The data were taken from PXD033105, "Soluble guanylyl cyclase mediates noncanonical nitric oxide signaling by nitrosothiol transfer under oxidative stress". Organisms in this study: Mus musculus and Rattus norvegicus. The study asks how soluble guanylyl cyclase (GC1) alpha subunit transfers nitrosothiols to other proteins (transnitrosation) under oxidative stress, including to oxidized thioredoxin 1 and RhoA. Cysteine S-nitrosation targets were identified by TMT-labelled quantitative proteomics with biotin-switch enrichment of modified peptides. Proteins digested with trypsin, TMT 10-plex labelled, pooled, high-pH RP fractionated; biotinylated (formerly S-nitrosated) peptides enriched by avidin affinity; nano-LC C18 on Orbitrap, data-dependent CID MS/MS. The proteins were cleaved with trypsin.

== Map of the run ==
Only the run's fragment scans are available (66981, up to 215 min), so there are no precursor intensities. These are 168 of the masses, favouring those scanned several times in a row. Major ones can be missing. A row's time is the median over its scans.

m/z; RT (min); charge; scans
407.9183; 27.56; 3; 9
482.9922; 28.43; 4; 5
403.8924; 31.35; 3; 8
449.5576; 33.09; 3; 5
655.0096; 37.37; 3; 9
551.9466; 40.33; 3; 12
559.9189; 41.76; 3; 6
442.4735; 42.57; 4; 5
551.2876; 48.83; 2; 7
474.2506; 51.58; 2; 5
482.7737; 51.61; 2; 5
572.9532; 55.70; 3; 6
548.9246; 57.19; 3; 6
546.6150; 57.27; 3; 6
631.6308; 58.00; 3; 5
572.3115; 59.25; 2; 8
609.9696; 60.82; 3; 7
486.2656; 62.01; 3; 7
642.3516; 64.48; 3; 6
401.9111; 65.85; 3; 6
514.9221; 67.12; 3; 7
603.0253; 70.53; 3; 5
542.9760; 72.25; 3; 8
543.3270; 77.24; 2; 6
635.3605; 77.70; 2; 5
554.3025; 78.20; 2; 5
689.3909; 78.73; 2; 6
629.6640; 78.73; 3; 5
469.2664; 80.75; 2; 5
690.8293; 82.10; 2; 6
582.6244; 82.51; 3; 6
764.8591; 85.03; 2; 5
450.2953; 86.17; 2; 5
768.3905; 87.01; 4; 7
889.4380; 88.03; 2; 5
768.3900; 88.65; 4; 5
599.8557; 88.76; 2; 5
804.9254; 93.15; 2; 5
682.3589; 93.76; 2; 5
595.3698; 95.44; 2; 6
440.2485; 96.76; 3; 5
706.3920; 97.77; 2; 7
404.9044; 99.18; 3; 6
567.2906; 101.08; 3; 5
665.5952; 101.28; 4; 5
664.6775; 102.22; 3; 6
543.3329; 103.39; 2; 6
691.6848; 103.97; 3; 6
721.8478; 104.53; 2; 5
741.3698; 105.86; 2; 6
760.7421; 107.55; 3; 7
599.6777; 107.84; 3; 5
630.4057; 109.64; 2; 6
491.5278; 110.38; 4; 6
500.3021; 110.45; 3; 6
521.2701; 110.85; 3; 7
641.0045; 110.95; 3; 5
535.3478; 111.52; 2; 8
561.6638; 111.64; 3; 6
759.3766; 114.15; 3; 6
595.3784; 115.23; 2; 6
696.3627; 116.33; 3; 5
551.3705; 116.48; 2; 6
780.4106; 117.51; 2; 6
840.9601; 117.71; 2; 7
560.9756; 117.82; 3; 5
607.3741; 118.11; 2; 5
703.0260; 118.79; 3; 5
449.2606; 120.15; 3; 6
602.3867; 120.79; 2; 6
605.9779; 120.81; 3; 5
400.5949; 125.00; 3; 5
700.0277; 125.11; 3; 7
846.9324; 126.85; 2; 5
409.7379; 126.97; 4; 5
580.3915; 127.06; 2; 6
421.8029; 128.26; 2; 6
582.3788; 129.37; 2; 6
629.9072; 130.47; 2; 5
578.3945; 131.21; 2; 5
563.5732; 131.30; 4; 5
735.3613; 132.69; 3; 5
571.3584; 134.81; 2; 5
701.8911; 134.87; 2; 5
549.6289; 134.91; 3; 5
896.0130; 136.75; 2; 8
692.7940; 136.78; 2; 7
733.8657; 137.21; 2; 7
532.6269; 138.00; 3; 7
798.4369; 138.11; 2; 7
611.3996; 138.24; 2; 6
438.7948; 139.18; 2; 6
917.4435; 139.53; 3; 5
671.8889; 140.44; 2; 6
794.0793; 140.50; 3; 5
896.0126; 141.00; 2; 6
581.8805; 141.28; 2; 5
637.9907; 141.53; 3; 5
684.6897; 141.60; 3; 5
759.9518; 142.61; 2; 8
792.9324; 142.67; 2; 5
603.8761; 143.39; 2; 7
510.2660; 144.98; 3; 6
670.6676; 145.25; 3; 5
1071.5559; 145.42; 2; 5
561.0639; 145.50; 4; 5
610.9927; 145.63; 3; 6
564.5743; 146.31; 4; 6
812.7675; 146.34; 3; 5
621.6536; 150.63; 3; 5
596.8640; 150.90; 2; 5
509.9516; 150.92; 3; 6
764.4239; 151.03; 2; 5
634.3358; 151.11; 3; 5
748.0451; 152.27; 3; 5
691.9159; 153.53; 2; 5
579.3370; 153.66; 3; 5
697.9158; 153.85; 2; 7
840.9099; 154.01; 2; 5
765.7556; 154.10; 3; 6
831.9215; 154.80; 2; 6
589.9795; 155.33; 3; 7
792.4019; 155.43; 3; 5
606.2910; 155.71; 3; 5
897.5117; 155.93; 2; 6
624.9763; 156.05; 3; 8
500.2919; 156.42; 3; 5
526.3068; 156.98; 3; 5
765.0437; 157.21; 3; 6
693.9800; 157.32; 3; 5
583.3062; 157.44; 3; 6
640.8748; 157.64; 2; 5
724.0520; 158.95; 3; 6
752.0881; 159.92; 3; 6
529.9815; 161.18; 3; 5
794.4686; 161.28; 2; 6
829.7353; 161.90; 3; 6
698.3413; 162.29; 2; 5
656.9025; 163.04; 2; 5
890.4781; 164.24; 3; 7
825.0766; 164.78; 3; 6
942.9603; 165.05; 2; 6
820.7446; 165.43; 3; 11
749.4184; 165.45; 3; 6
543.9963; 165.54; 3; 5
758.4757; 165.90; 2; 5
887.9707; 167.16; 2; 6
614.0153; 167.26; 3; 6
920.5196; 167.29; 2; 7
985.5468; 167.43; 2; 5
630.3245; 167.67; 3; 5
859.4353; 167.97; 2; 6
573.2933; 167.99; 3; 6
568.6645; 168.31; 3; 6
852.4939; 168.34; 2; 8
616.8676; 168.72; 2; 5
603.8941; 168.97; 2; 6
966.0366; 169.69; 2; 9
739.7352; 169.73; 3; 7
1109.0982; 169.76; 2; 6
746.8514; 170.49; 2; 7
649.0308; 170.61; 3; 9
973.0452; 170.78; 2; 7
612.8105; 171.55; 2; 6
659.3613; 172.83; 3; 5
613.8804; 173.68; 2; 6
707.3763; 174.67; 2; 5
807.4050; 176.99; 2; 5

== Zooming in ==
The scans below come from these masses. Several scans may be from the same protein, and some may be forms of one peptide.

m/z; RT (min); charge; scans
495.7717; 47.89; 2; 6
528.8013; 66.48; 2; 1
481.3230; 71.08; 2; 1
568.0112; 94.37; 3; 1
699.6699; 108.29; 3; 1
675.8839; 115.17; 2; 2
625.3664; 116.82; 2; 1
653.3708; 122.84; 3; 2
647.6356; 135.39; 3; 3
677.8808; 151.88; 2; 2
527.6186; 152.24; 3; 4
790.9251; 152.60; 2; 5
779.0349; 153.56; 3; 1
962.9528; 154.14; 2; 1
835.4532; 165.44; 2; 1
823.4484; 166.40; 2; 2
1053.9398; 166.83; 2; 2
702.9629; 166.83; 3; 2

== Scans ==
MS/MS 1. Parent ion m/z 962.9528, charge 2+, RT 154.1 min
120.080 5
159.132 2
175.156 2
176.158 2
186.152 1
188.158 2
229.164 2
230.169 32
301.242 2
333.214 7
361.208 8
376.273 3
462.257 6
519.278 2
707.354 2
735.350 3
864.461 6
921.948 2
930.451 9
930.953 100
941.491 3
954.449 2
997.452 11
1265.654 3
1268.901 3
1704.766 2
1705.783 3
Assignment: [+229.1629]-MTGSEFDFEEM[+15.9949]K[+229.1629] (confidence 0.99)
Source protein: Rab GDP dissociation inhibitor beta (Gdi2, P50399, Rattus norvegicus)
Annotation: {"immonium F": 120.080, "whole tag": 230.169, "a1": 333.214, "b1": 361.208, "y1": 376.273, "b2": 462.257, "b3": 519.278, "a5": 707.354, "b5": 735.350, "y5-CH4SO": 864.461, "parent-CH4SO++": 930.953, "parent-NH3++": 954.449, "b7": 997.452}

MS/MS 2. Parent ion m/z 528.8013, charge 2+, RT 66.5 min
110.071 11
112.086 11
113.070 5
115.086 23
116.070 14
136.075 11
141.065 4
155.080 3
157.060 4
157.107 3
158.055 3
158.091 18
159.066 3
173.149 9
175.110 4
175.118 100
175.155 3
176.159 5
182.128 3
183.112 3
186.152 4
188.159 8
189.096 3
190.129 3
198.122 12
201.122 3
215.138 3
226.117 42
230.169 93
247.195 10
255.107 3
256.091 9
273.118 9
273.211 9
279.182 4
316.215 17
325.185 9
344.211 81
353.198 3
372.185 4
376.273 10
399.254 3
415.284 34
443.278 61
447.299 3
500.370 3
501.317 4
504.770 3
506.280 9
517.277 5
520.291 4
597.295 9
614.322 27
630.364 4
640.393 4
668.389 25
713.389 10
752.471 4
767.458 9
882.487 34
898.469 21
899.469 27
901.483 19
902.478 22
Assignment: [+229.1629]-NVPQVDR (confidence 0.99)
Source protein: Ubiquitin carboxyl-terminal hydrolase 8 (Usp8, D3ZN39, Rattus norvegicus)
Annotation: {"immonium R-NH3": 112.086, "y1-H2O": 157.107, "y1-NH3": 158.091, "y1": 175.118, "int. PQ-CO": 198.122, "int. PQ": 226.117, "whole tag": 230.169, "y2-NH3": 273.118, "a1": 316.215, "int. VPQ": 325.185, "b1": 344.211, "y3-NH3": 372.185, "a2": 415.284, "b2": 443.278, "parent-NH3++": 520.291, "y5-NH3": 597.295, "y5": 614.322, "a4": 640.393, "b4": 668.389, "y6": 713.389, "b5": 767.458, "b6": 882.487}

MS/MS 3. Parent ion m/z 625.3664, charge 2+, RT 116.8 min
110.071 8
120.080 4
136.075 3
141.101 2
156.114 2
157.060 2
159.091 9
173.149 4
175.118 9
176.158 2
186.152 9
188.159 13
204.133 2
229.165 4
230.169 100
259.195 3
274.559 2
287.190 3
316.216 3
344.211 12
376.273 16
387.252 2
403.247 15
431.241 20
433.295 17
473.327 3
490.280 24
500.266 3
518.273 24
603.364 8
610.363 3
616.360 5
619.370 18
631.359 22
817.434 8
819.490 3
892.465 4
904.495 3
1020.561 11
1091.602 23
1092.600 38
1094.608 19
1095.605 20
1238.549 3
Assignment: [+229.1629]-GGSSIWGK[+229.1629] (confidence 0.99)
Source protein: Peptidyl-prolyl cis-trans isomerase-like 3 (Ppil3, Q812D3, Rattus norvegicus)
Annotation: {"immonium W": 159.091, "whole tag": 230.169, "a1": 259.195, "b1": 287.190, "a2": 316.216, "b2": 344.211, "y1": 376.273, "a3": 403.247, "b3": 431.241, "y2": 433.295, "a4": 490.280, "b4-H2O": 500.266, "b4": 518.273, "a5": 603.364, "parent-H2O++": 616.360, "y3": 619.370, "b5": 631.359, "b6": 817.434, "y5": 819.490}

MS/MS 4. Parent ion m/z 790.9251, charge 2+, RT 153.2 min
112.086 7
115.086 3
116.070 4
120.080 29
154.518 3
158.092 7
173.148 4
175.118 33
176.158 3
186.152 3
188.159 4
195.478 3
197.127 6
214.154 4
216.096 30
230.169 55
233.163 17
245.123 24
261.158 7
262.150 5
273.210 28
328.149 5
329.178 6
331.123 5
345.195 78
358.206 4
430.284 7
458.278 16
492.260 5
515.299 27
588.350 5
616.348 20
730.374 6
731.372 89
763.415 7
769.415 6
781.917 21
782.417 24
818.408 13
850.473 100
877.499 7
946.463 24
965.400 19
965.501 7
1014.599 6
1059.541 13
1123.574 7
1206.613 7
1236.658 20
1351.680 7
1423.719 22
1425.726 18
Assignment: [+229.1629]-DLGTDSQIFISR (confidence 0.99)
Source protein: Rab GDP dissociation inhibitor beta (Gdi2, P50399, Rattus norvegicus)
Annotation: {"immonium R-NH3": 112.086, "immonium F": 120.080, "y1-NH3": 158.092, "y1": 175.118, "int. SQ": 216.096, "whole tag": 230.169, "int. IF-CO": 233.163, "y2-NH3": 245.123, "int. IF": 261.158, "y2": 262.150, "int. SQI": 329.178, "int. DSQ": 331.123, "b1": 345.195, "y3-NH3": 358.206, "a2": 430.284, "b2": 458.278, "b3": 515.299, "a4": 588.350, "b4": 616.348, "b5": 731.372, "parent-H2O++": 781.917, "parent-NH3++": 782.417, "b6": 818.408, "y7": 850.473, "b7": 946.463, "y8": 965.501, "b8": 1059.541, "y10": 1123.574, "b9": 1206.613, "y11": 1236.658}

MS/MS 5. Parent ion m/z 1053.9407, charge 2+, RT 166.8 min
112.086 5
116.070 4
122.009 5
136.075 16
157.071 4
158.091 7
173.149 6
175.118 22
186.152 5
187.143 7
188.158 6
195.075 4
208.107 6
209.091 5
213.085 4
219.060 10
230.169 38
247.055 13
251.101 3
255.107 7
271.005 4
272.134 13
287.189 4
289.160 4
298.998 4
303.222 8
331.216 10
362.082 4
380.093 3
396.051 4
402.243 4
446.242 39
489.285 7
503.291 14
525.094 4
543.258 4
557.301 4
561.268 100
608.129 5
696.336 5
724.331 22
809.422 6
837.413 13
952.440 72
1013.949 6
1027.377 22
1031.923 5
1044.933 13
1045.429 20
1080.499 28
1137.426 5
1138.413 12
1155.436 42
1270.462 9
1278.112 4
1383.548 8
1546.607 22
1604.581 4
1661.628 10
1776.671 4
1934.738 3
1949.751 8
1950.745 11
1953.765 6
Assignment: [+229.1629]-TDDYLDQPC[+45.9877]C[+45.9877]ETINR (confidence 0.99)
Source protein: Rab GDP dissociation inhibitor beta (Gdi2, P50399, Rattus norvegicus)
Annotation: {"immonium R-NH3": 112.086, "immonium Y": 136.075, "y1-NH3": 158.091, "y1": 175.118, "int. PC[+45.9877]-CO": 219.060, "whole tag": 230.169, "int. PC[+45.9877]": 247.055, "int. C[+45.9877]C[+45.9877]-CO": 271.005, "y2-NH3": 272.134, "y2": 289.160, "int. C[+45.9877]C[+45.9877]": 298.998, "a1": 303.222, "b1": 331.216, "int. C[+45.9877]ET-H2O": 362.082, "int. C[+45.9877]ET": 380.093, "int. PC[+45.9877]C[+45.9877]": 396.051, "y3": 402.243, "b2": 446.242, "y4": 503.291, "int. PC[+45.9877]C[+45.9877]E": 525.094, "b3-H2O": 543.258, "b3": 561.268, "a4": 696.336, "b4": 724.331, "a5": 809.422, "b5": 837.413, "b6": 952.440, "y8": 1027.377, "parent-H2O++": 1044.933, "parent-NH3++": 1045.429, "b7": 1080.499, "y9-H2O": 1137.426, "y9-NH3": 1138.413, "y9": 1155.436, "y10": 1270.462, "y11": 1383.548, "y12": 1546.607, "b11": 1604.581, "y13": 1661.628, "y14": 1776.671}

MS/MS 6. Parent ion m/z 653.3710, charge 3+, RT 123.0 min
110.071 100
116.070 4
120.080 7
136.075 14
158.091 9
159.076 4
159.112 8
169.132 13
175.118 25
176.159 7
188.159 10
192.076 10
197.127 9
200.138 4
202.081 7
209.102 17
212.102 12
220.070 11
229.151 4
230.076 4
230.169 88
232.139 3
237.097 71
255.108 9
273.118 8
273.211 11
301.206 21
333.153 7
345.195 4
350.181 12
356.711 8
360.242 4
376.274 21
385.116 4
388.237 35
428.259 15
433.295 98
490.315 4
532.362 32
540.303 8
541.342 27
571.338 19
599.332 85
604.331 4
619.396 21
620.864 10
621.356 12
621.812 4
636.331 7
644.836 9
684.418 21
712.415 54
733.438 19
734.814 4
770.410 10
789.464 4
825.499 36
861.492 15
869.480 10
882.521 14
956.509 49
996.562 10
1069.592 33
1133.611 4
Assignment: [+229.1629]-ASPNLIGNTGANSVGK[+229.1629] (confidence 0.99)
Source protein: Myocyte-specific enhancer factor 2A (Mef2a, Q2MJT0, Rattus norvegicus)
Annotation: {"whole tag": 230.169, "int. GNT-H2O": 255.108, "int. GNT": 273.118, "a1": 273.211, "b1": 301.206, "a2": 360.242, "y1": 376.274, "b2": 388.237, "y2": 433.295, "y3": 532.362, "a4": 571.338, "b4": 599.332, "y4": 619.396, "a5": 684.418, "b5": 712.415, "y5": 733.438, "b6": 825.499, "y7": 861.492, "b7": 882.521, "b8": 996.562, "y10": 1133.611}

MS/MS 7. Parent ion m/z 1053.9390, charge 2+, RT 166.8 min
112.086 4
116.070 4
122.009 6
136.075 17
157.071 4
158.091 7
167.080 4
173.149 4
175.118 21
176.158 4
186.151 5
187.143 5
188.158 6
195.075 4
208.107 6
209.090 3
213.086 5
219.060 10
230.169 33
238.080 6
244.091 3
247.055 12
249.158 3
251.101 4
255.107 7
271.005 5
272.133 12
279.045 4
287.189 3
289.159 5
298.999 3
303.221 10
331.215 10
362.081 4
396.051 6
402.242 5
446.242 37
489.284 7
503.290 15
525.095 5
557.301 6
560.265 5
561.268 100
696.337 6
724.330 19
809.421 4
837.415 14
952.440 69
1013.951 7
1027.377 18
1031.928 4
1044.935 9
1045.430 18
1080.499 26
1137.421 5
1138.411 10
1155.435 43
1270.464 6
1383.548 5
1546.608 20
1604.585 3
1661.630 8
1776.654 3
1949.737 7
The same precursor as scan 5 and at about the same time. Shared peaks include that scan's y4, y8, y9, y10, y11, y12, y13 and y14.
Assignment: [+229.1629]-TDDYLDQPC[+45.9877]C[+45.9877]ETINR (confidence 0.99)
Source protein: Rab GDP dissociation inhibitor beta (Gdi2, P50399, Rattus norvegicus)
Annotation: {"immonium R-NH3": 112.086, "immonium Y": 136.075, "y1-NH3": 158.091, "y1": 175.118, "int. PC[+45.9877]-CO": 219.060, "whole tag": 230.169, "int. DQ": 244.091, "int. PC[+45.9877]": 247.055, "int. C[+45.9877]C[+45.9877]-CO": 271.005, "y2-NH3": 272.133, "int. C[+45.9877]E": 279.045, "y2": 289.159, "int. C[+45.9877]C[+45.9877]": 298.999, "a1": 303.221, "b1": 331.215, "int. PC[+45.9877]C[+45.9877]": 396.051, "y3": 402.242, "b2": 446.242, "y4": 503.290, "int. PC[+45.9877]C[+45.9877]E": 525.095, "b3": 561.268, "a4": 696.337, "b4": 724.330, "a5": 809.421, "b5": 837.415, "b6": 952.440, "y8": 1027.377, "parent-H2O++": 1044.935, "parent-NH3++": 1045.430, "b7": 1080.499, "y9-H2O": 1137.421, "y9-NH3": 1138.411, "y9": 1155.435, "y10": 1270.464, "y11": 1383.548, "y12": 1546.608, "b11": 1604.585, "y13": 1661.630, "y14": 1776.654}

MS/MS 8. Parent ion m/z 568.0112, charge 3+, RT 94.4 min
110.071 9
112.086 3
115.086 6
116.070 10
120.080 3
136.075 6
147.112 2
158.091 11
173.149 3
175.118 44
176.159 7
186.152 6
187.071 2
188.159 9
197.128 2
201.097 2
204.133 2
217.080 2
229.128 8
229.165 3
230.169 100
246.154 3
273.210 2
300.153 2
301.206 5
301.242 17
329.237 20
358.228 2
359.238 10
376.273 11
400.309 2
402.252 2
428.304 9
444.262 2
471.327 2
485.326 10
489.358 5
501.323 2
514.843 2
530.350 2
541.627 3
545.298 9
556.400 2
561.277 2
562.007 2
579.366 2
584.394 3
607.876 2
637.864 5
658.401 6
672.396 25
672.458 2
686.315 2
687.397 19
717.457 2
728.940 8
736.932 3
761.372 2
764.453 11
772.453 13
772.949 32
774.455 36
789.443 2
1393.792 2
Assignment: [+229.1629]-VVGVK[+229.1629]SEGEIAR (confidence 0.99)
Source protein: Rab GDP dissociation inhibitor beta (Gdi2, P50399, Rattus norvegicus)
Annotation: {"immonium R-NH3": 112.086, "y1-NH3": 158.091, "y1": 175.118, "int. EG": 187.071, "int. SE": 217.080, "y2-NH3": 229.128, "whole tag": 230.169, "y2": 246.154, "int. GEI": 300.153, "a1": 301.242, "b1": 329.237, "y3": 359.238, "a2": 400.309, "b2": 428.304, "b5++": 471.327, "b3": 485.326, "b6++": 514.843, "y5": 545.298, "a4": 556.400, "parent-H2O+++": 562.007, "b7++": 579.366, "b4": 584.394, "b8++": 607.876, "y10++": 637.864, "b9++": 672.396, "y11++": 687.397, "b10++": 728.940, "y7": 761.372, "b11++": 764.453}

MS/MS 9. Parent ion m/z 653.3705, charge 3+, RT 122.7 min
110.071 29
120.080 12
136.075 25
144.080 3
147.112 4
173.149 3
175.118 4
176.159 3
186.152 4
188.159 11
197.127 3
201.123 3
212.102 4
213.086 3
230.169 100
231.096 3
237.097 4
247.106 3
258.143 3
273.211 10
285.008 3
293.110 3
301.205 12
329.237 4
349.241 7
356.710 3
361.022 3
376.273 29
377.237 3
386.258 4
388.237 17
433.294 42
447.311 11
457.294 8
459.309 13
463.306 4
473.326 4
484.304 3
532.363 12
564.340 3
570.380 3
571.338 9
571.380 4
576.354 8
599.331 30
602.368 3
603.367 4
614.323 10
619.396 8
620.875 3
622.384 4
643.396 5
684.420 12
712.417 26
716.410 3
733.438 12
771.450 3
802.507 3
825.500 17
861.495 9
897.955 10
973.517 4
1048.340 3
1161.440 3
The same precursor as scan 6 and at about the same time. Recurring here: that scan's b5, b6, y1, y2, y3, y4, y5 and y7.
Assignment: [+229.1629]-ASPNLIGNTGANSVGK[+229.1629] (confidence 0.99)
Source protein: Myocyte-specific enhancer factor 2A (Mef2a, Q2MJT0, Rattus norvegicus)
Annotation: {"whole tag": 230.169, "a1": 273.211, "b1": 301.205, "y1": 376.273, "b2": 388.237, "y2": 433.294, "a3": 457.294, "y3": 532.363, "a4": 571.338, "b4": 599.331, "y4-NH3": 602.368, "y4": 619.396, "a5": 684.420, "b5": 712.417, "y5-NH3": 716.410, "y5": 733.438, "b6": 825.500, "y7": 861.495}

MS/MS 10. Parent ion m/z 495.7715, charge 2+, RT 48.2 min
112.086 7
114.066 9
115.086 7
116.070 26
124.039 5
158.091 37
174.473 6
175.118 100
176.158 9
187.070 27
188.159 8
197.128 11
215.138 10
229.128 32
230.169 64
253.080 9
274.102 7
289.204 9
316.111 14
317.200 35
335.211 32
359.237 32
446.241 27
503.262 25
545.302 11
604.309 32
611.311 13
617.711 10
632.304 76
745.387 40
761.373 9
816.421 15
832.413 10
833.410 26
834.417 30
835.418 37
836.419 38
Against scan 8, the neutral mass is about 711.48 Da lighter. Shared peaks include scan 8's y1, y3 and y5.
Assignment: [+229.1629]-SEGEIAR (confidence 0.95)
Source protein: Rab GDP dissociation inhibitor beta (Gdi2, P50399, Rattus norvegicus)
Annotation: {"immonium R-NH3": 112.086, "y1-NH3": 158.091, "y1": 175.118, "int. EG": 187.070, "y2-NH3": 229.128, "whole tag": 230.169, "a1": 289.204, "int. EGE": 316.111, "b1": 317.200, "y3": 359.237, "b2": 446.241, "b3": 503.262, "y5": 545.302, "a4": 604.309, "b4": 632.304, "b5": 745.387, "b6": 816.421}

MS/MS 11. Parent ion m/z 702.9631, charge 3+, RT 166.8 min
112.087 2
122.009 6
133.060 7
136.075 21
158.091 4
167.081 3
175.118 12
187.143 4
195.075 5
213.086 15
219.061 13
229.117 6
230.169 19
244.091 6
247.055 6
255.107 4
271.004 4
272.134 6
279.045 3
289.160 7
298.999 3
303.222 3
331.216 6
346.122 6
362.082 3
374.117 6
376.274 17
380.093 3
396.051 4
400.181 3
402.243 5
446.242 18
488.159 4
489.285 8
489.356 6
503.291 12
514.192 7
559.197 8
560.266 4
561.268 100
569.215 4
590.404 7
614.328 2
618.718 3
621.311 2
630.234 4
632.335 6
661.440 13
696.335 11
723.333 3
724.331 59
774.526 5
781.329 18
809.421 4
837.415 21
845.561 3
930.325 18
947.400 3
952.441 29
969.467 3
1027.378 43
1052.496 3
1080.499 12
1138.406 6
The same neutral mass as scan 5, at another charge and at about the same time. Shared peaks include scan 5's b5, b6, b7, y1, y2, y3, y4 and y8.
Assignment: [+229.1629]-TDDYLDQPC[+45.9877]C[+45.9877]ETINR (confidence 0.99)
Source protein: Rab GDP dissociation inhibitor beta (Gdi2, P50399, Rattus norvegicus)
Annotation: {"immonium R-NH3": 112.087, "immonium Y": 136.075, "y1-NH3": 158.091, "y1": 175.118, "int. PC[+45.9877]-CO": 219.061, "int. LD": 229.117, "whole tag": 230.169, "int. DQ": 244.091, "int. PC[+45.9877]": 247.055, "int. C[+45.9877]C[+45.9877]-CO": 271.004, "y2-NH3": 272.134, "int. C[+45.9877]E": 279.045, "y2": 289.160, "int. C[+45.9877]C[+45.9877]": 298.999, "a1": 303.222, "b1": 331.216, "int. C[+45.9877]ET-H2O": 362.082, "int. C[+45.9877]ET": 380.093, "int. PC[+45.9877]C[+45.9877]": 396.051, "y3": 402.243, "b2": 446.242, "y4": 503.291, "y8++": 514.192, "b3": 561.268, "y9-H2O++": 569.215, "y5-H2O": 614.328, "y5": 632.335, "a4": 696.335, "b4": 724.331, "y6": 781.329, "a5": 809.421, "b5": 837.415, "y7": 930.325, "b6": 952.441, "y8": 1027.378, "a7": 1052.496, "b7": 1080.499, "y9-NH3": 1138.406}

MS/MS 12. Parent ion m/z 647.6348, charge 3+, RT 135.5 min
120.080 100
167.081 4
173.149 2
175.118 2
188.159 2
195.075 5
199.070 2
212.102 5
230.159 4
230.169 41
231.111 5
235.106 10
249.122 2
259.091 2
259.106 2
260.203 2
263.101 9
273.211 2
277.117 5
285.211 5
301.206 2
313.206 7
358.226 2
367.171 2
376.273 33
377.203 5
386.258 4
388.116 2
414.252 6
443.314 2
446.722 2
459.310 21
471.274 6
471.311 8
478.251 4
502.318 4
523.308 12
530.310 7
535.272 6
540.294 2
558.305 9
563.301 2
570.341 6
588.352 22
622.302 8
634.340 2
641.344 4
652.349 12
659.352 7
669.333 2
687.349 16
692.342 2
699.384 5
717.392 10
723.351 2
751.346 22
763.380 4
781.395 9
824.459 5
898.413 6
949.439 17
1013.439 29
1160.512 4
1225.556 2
Against scan 1, the neutral mass is about 15.99 Da heavier. Recurring here: that scan's y1. Moved by the same mass: that scan's b1 to 377.203, b2 to 478.251, b3 to 535.272, b5 to 751.346, b7 to 1013.439.
Assignment: [+229.1629]-M[+15.9949]TGSEFDFEEM[+15.9949]K[+229.1629] (confidence 0.99)
Source protein: Rab GDP dissociation inhibitor beta (Gdi2, P50399, Rattus norvegicus)
Annotation: {"immonium F": 120.080, "whole tag": 230.169, "int. FD-CO": 235.106, "int. EF-CO": 249.122, "int. EE": 259.091, "int. EF-H2O": 259.106, "int. FD": 263.101, "int. EF": 277.117, "y1": 376.273, "b1": 377.203, "b2-CH4SO": 414.252, "y2-CH4SO": 459.310, "b3-CH4SO": 471.274, "b2": 478.251, "y2": 523.308, "b3": 535.272, "b4-CH4SO": 558.305, "y3-CH4SO": 588.352, "b4": 622.302, "y3-H2O": 634.340, "y3": 652.349, "b5-CH4SO": 687.349, "y4-CH4SO": 717.392, "a5": 723.351, "b5": 751.346, "y4-H2O": 763.380, "y4": 781.395, "b6": 898.413, "b7-CH4SO": 949.439, "b7": 1013.439, "b8": 1160.512, "b9-CH4SO": 1225.556}

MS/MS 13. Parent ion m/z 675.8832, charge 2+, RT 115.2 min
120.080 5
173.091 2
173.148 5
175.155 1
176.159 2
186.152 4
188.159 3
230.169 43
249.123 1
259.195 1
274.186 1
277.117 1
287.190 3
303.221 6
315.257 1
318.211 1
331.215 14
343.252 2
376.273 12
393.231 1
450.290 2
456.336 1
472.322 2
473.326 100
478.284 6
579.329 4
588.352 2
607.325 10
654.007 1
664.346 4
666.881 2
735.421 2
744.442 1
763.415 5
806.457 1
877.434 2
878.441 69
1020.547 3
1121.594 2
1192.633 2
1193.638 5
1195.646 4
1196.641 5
Assignment: [+229.1629]-TFEGVDPK[+229.1629] (confidence 0.99)
Source protein: Rab GDP dissociation inhibitor beta (Gdi2, P50399, Rattus norvegicus)
Annotation: {"immonium F": 120.080, "whole tag": 230.169, "int. FE-CO": 249.123, "int. FE": 277.117, "a1": 303.221, "b1": 331.215, "y1": 376.273, "a2": 450.290, "y2": 473.326, "b2": 478.284, "a3": 579.329, "y3": 588.352, "b3": 607.325, "b4": 664.346, "parent-H2O++": 666.881, "a5": 735.421, "y5": 744.442, "b5": 763.415, "b6": 878.441, "y7": 1020.547}

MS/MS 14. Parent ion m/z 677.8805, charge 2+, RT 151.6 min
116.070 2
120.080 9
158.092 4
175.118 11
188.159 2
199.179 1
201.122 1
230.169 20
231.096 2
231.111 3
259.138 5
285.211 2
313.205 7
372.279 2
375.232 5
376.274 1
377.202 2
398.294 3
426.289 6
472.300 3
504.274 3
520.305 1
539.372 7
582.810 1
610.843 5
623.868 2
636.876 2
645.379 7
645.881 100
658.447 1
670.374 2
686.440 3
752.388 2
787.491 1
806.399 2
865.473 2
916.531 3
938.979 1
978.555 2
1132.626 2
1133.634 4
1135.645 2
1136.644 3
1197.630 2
Assignment: [+229.1629]-M[+15.9949]LLFTEVTR (confidence 0.99)
Source protein: Rab GDP dissociation inhibitor beta (Gdi2, P50399, Rattus norvegicus)
Annotation: {"immonium F": 120.080, "y1-NH3": 158.092, "y1": 175.118, "whole tag": 230.169, "y2-NH3": 259.138, "y3": 375.232, "b1": 377.202, "b2-CH4SO": 426.289, "y4": 504.274, "b3-CH4SO": 539.372, "parent-CH4SO++": 645.881, "b4-CH4SO": 686.440, "y6": 752.388, "b5-CH4SO": 787.491, "y7": 865.473, "b6-CH4SO": 916.531, "y8": 978.555}

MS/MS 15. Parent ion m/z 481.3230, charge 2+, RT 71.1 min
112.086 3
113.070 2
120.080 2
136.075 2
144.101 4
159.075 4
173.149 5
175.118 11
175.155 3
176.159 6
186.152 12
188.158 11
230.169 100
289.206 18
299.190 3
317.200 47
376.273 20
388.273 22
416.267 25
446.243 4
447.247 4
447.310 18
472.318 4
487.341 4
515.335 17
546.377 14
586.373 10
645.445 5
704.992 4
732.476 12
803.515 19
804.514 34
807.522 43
Assignment: none found

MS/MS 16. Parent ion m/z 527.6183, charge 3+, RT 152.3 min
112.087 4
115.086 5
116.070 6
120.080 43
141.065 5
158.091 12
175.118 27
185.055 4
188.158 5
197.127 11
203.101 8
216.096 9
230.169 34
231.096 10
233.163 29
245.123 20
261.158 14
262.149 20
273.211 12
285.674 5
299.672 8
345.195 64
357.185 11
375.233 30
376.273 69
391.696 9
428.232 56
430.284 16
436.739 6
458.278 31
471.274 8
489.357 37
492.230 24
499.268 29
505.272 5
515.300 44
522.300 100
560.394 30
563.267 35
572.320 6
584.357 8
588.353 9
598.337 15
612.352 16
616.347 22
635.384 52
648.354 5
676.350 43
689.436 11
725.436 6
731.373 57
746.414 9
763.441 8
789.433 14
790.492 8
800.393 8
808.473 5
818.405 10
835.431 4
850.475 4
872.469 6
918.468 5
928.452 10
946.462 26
The same neutral mass as scan 4, at another charge. The peaks in common include scan 4's b3, b4, b5, b6, b7, y1, y2 and y7.
Assignment: [+229.1629]-DLGTDSQIFISR (confidence 0.99)
Source protein: Rab GDP dissociation inhibitor beta (Gdi2, P50399, Rattus norvegicus)
Annotation: {"immonium R-NH3": 112.087, "immonium F": 120.080, "y1-NH3": 158.091, "y1": 175.118, "int. SQ": 216.096, "whole tag": 230.169, "int. IF-CO": 233.163, "y2-NH3": 245.123, "int. IF": 261.158, "y2": 262.149, "b1": 345.195, "y3": 375.233, "a2": 430.284, "b2": 458.278, "y4-NH3": 505.272, "b3": 515.300, "y4": 522.300, "a4": 588.353, "b4-H2O": 598.337, "b4": 616.347, "y5": 635.384, "b5": 731.373, "y6-NH3": 746.414, "y6": 763.441, "b6-H2O": 800.393, "b6": 818.405, "y7": 850.475, "a7": 918.468, "b7-H2O": 928.452, "b7": 946.462}

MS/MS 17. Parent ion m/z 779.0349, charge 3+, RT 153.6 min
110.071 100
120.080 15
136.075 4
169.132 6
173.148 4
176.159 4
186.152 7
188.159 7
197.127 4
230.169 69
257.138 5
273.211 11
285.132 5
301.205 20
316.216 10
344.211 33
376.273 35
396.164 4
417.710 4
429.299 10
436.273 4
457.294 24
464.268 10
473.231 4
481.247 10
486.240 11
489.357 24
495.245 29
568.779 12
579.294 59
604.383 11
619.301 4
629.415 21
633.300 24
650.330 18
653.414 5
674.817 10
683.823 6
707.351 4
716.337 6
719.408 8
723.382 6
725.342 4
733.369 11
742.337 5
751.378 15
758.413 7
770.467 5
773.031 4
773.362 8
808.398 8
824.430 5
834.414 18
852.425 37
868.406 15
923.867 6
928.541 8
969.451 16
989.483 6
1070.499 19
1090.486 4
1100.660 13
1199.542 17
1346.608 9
Assignment: [+229.1629]-AYDATTHFETTC[+45.9877]DDIK[+229.1629] (confidence 0.99)
Source protein: Rab GDP dissociation inhibitor beta (Gdi2, P50399, Rattus norvegicus)
Annotation: {"immonium H": 110.071, "immonium F": 120.080, "immonium Y": 136.075, "whole tag": 230.169, "int. HF-CO": 257.138, "a1": 273.211, "int. HF": 285.132, "b1": 301.205, "y1": 376.273, "a2": 436.273, "b2": 464.268, "b7-H2O++": 486.240, "y2": 489.357, "b7++": 495.245, "b8++": 568.779, "b3": 579.294, "y3": 604.383, "b9++": 633.300, "b4": 650.330, "b10-H2O++": 674.817, "b10++": 683.823, "y4": 719.408, "a5": 723.382, "b11-H2O++": 725.342, "b5-H2O": 733.369, "y10++": 742.337, "b5": 751.378, "parent-H2O+++": 773.031, "parent-NH3+++": 773.362, "a6": 824.430, "b6-H2O": 834.414, "b6": 852.425, "y5": 868.406, "b14++": 923.867, "y6": 969.451, "b7": 989.483, "y7": 1070.499, "y8": 1199.542, "y9": 1346.608}

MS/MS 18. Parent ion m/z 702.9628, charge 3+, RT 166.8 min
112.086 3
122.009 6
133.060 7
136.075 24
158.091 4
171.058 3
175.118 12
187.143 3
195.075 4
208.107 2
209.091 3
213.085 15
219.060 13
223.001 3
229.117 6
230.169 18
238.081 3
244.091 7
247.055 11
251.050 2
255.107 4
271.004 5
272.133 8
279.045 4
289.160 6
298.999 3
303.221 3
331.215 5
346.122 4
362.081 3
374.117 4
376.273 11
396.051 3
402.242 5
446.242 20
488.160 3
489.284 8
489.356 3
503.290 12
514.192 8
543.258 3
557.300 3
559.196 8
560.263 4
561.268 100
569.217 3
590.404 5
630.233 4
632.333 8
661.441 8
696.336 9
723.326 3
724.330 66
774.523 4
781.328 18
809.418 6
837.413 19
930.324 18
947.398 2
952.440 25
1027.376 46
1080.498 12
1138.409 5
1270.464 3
The same neutral mass as scan 5, in a different charge state and at about the same time. Recurring here: that scan's b6, b7, y1, y2, y3, y4, y8 and y10.
Assignment: [+229.1629]-TDDYLDQPC[+45.9877]C[+45.9877]ETINR (confidence 0.99)
Source protein: Rab GDP dissociation inhibitor beta (Gdi2, P50399, Rattus norvegicus)
Annotation: {"immonium R-NH3": 112.086, "immonium Y": 136.075, "y1-NH3": 158.091, "y1": 175.118, "int. PC[+45.9877]-CO": 219.060, "int. LD": 229.117, "whole tag": 230.169, "int. DQ": 244.091, "int. PC[+45.9877]": 247.055, "int. C[+45.9877]E-CO": 251.050, "int. C[+45.9877]C[+45.9877]-CO": 271.004, "y2-NH3": 272.133, "int. C[+45.9877]E": 279.045, "y2": 289.160, "int. C[+45.9877]C[+45.9877]": 298.999, "a1": 303.221, "b1": 331.215, "int. PC[+45.9877]C[+45.9877]": 396.051, "y3": 402.242, "b2": 446.242, "y4": 503.290, "y8++": 514.192, "b3-H2O": 543.258, "b3": 561.268, "y9-H2O++": 569.217, "y5": 632.333, "a4": 696.336, "b4": 724.330, "y6": 781.328, "a5": 809.418, "b5": 837.413, "y7": 930.324, "b6": 952.440, "y8": 1027.376, "b7": 1080.498, "y9-NH3": 1138.409, "y10": 1270.464}

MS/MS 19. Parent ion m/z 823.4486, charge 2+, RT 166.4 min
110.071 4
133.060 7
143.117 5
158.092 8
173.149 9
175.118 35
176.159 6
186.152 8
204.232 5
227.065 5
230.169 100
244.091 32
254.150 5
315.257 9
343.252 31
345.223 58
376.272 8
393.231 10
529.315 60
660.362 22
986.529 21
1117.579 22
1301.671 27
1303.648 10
Assignment: no reliable match

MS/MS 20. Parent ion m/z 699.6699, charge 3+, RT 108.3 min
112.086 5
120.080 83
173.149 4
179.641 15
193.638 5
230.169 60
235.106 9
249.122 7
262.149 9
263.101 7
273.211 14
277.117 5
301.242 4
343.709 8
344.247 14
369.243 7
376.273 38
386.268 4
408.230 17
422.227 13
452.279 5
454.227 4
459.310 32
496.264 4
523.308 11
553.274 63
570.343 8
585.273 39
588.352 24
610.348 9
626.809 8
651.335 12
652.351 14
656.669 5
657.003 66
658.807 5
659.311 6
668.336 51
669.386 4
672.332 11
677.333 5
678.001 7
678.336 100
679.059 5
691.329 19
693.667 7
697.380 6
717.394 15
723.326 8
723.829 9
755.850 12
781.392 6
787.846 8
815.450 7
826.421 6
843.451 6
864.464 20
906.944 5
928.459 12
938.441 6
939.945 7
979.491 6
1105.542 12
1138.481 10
Relative to scan 12, the neutral mass is about 156.11 Da heavier. The peaks in common include that scan's y1, y2, y3 and y4.
Assignment: [+229.1629]-RM[+15.9949]TGSEFDFEEM[+15.9949]K[+229.1629] (confidence 0.99)
Source protein: Rab GDP dissociation inhibitor beta (Gdi2, P50399, Rattus norvegicus)
Annotation: {"immonium R-NH3": 112.086, "immonium F": 120.080, "b1++": 193.638, "whole tag": 230.169, "y1": 376.273, "b1": 386.268, "b6++": 454.227, "y2-CH4SO": 459.310, "y2": 523.308, "b8++": 585.273, "y3-CH4SO": 588.352, "y3": 652.351, "b9++": 658.807, "b9++ iso1": 659.311, "parent-CH4SO+++": 678.336, "parent-H2O+++": 693.667, "y4-CH4SO": 717.394, "b10++": 723.326, "b10++ iso1": 723.829, "y4": 781.392, "b11++": 787.846, "b6-CH4SO": 843.451, "y5-CH4SO": 864.464, "y5": 928.459, "y6-CH4SO": 979.491, "b8-CH4SO": 1105.542}

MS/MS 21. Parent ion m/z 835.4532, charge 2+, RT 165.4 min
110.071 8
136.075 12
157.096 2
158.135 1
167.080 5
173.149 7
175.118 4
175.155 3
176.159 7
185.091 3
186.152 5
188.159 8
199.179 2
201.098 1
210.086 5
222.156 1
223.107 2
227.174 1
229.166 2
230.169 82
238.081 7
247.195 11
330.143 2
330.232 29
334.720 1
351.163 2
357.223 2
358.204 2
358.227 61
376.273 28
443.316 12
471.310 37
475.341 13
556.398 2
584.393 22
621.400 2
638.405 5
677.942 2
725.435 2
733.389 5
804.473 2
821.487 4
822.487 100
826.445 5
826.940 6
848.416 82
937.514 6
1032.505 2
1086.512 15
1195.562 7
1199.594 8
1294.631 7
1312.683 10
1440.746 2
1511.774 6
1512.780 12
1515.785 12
Assignment: [+229.1629]-QLIC[+45.9877]DPSYVK[+229.1629] (confidence 0.99)
Source protein: Rab GDP dissociation inhibitor beta (Gdi2, P50399, Rattus norvegicus)
Annotation: {"immonium Y": 136.075, "int. PS-CO": 157.096, "int. PS-H2O": 167.080, "int. PS": 185.091, "int. LI-CO": 199.179, "int. LI": 227.174, "whole tag": 230.169, "a1": 330.232, "b1": 358.227, "y1": 376.273, "a2": 443.316, "b2": 471.310, "y2": 475.341, "a3": 556.398, "b3": 584.393, "y3": 638.405, "y4": 725.435, "b4": 733.389, "y5-H2O": 804.473, "y5": 822.487, "parent-H2O++": 826.445, "parent-NH3++": 826.940, "b5": 848.416, "y6": 937.514, "b7": 1032.505, "y7": 1086.512, "b8": 1195.562, "y8": 1199.594, "b9": 1294.631, "y9": 1312.683}

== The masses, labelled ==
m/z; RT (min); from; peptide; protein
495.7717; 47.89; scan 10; [+229.1629]-SEGEIAR; Gdi2
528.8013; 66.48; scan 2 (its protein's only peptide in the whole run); [+229.1629]-NVPQVDR; Usp8 (rests on one peptide)
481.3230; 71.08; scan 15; unknown; -
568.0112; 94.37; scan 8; [+229.1629]-VVGVK[+229.1629]SEGEIAR; Gdi2
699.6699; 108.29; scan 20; [+229.1629]-RM[+15.9949]TGSEFDFEEM[+15.9949]K[+229.1629]; Gdi2
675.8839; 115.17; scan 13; [+229.1629]-TFEGVDPK[+229.1629]; Gdi2
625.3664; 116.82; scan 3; [+229.1629]-GGSSIWGK[+229.1629]; Ppil3
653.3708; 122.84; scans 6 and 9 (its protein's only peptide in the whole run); [+229.1629]-ASPNLIGNTGANSVGK[+229.1629]; Mef2a (rests on one peptide)
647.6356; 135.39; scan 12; [+229.1629]-M[+15.9949]TGSEFDFEEM[+15.9949]K[+229.1629]; Gdi2
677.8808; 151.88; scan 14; [+229.1629]-M[+15.9949]LLFTEVTR; Gdi2
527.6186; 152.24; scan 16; [+229.1629]-DLGTDSQIFISR; Gdi2
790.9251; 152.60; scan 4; [+229.1629]-DLGTDSQIFISR; Gdi2
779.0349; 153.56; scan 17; [+229.1629]-AYDATTHFETTC[+45.9877]DDIK[+229.1629]; Gdi2
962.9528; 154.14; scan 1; [+229.1629]-MTGSEFDFEEM[+15.9949]K[+229.1629]; Gdi2
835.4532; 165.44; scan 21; [+229.1629]-QLIC[+45.9877]DPSYVK[+229.1629]; Gdi2
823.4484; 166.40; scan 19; unknown; -
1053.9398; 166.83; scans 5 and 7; [+229.1629]-TDDYLDQPC[+45.9877]C[+45.9877]ETINR; Gdi2
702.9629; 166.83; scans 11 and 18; [+229.1629]-TDDYLDQPC[+45.9877]C[+45.9877]ETINR; Gdi2

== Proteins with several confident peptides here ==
- Scans 1, 4, 5, 7, 8, 10, 11, 12, 13, 14, 16, 17, 18, 20 and 21: 10 peptides of Rab GDP dissociation inhibitor beta (Gdi2, P50399, Rattus norvegicus). These scans cover residues 90-98, 157-164, 194-208, 265-276, 279-288, 391-418 and 423-435 of its 445 residues.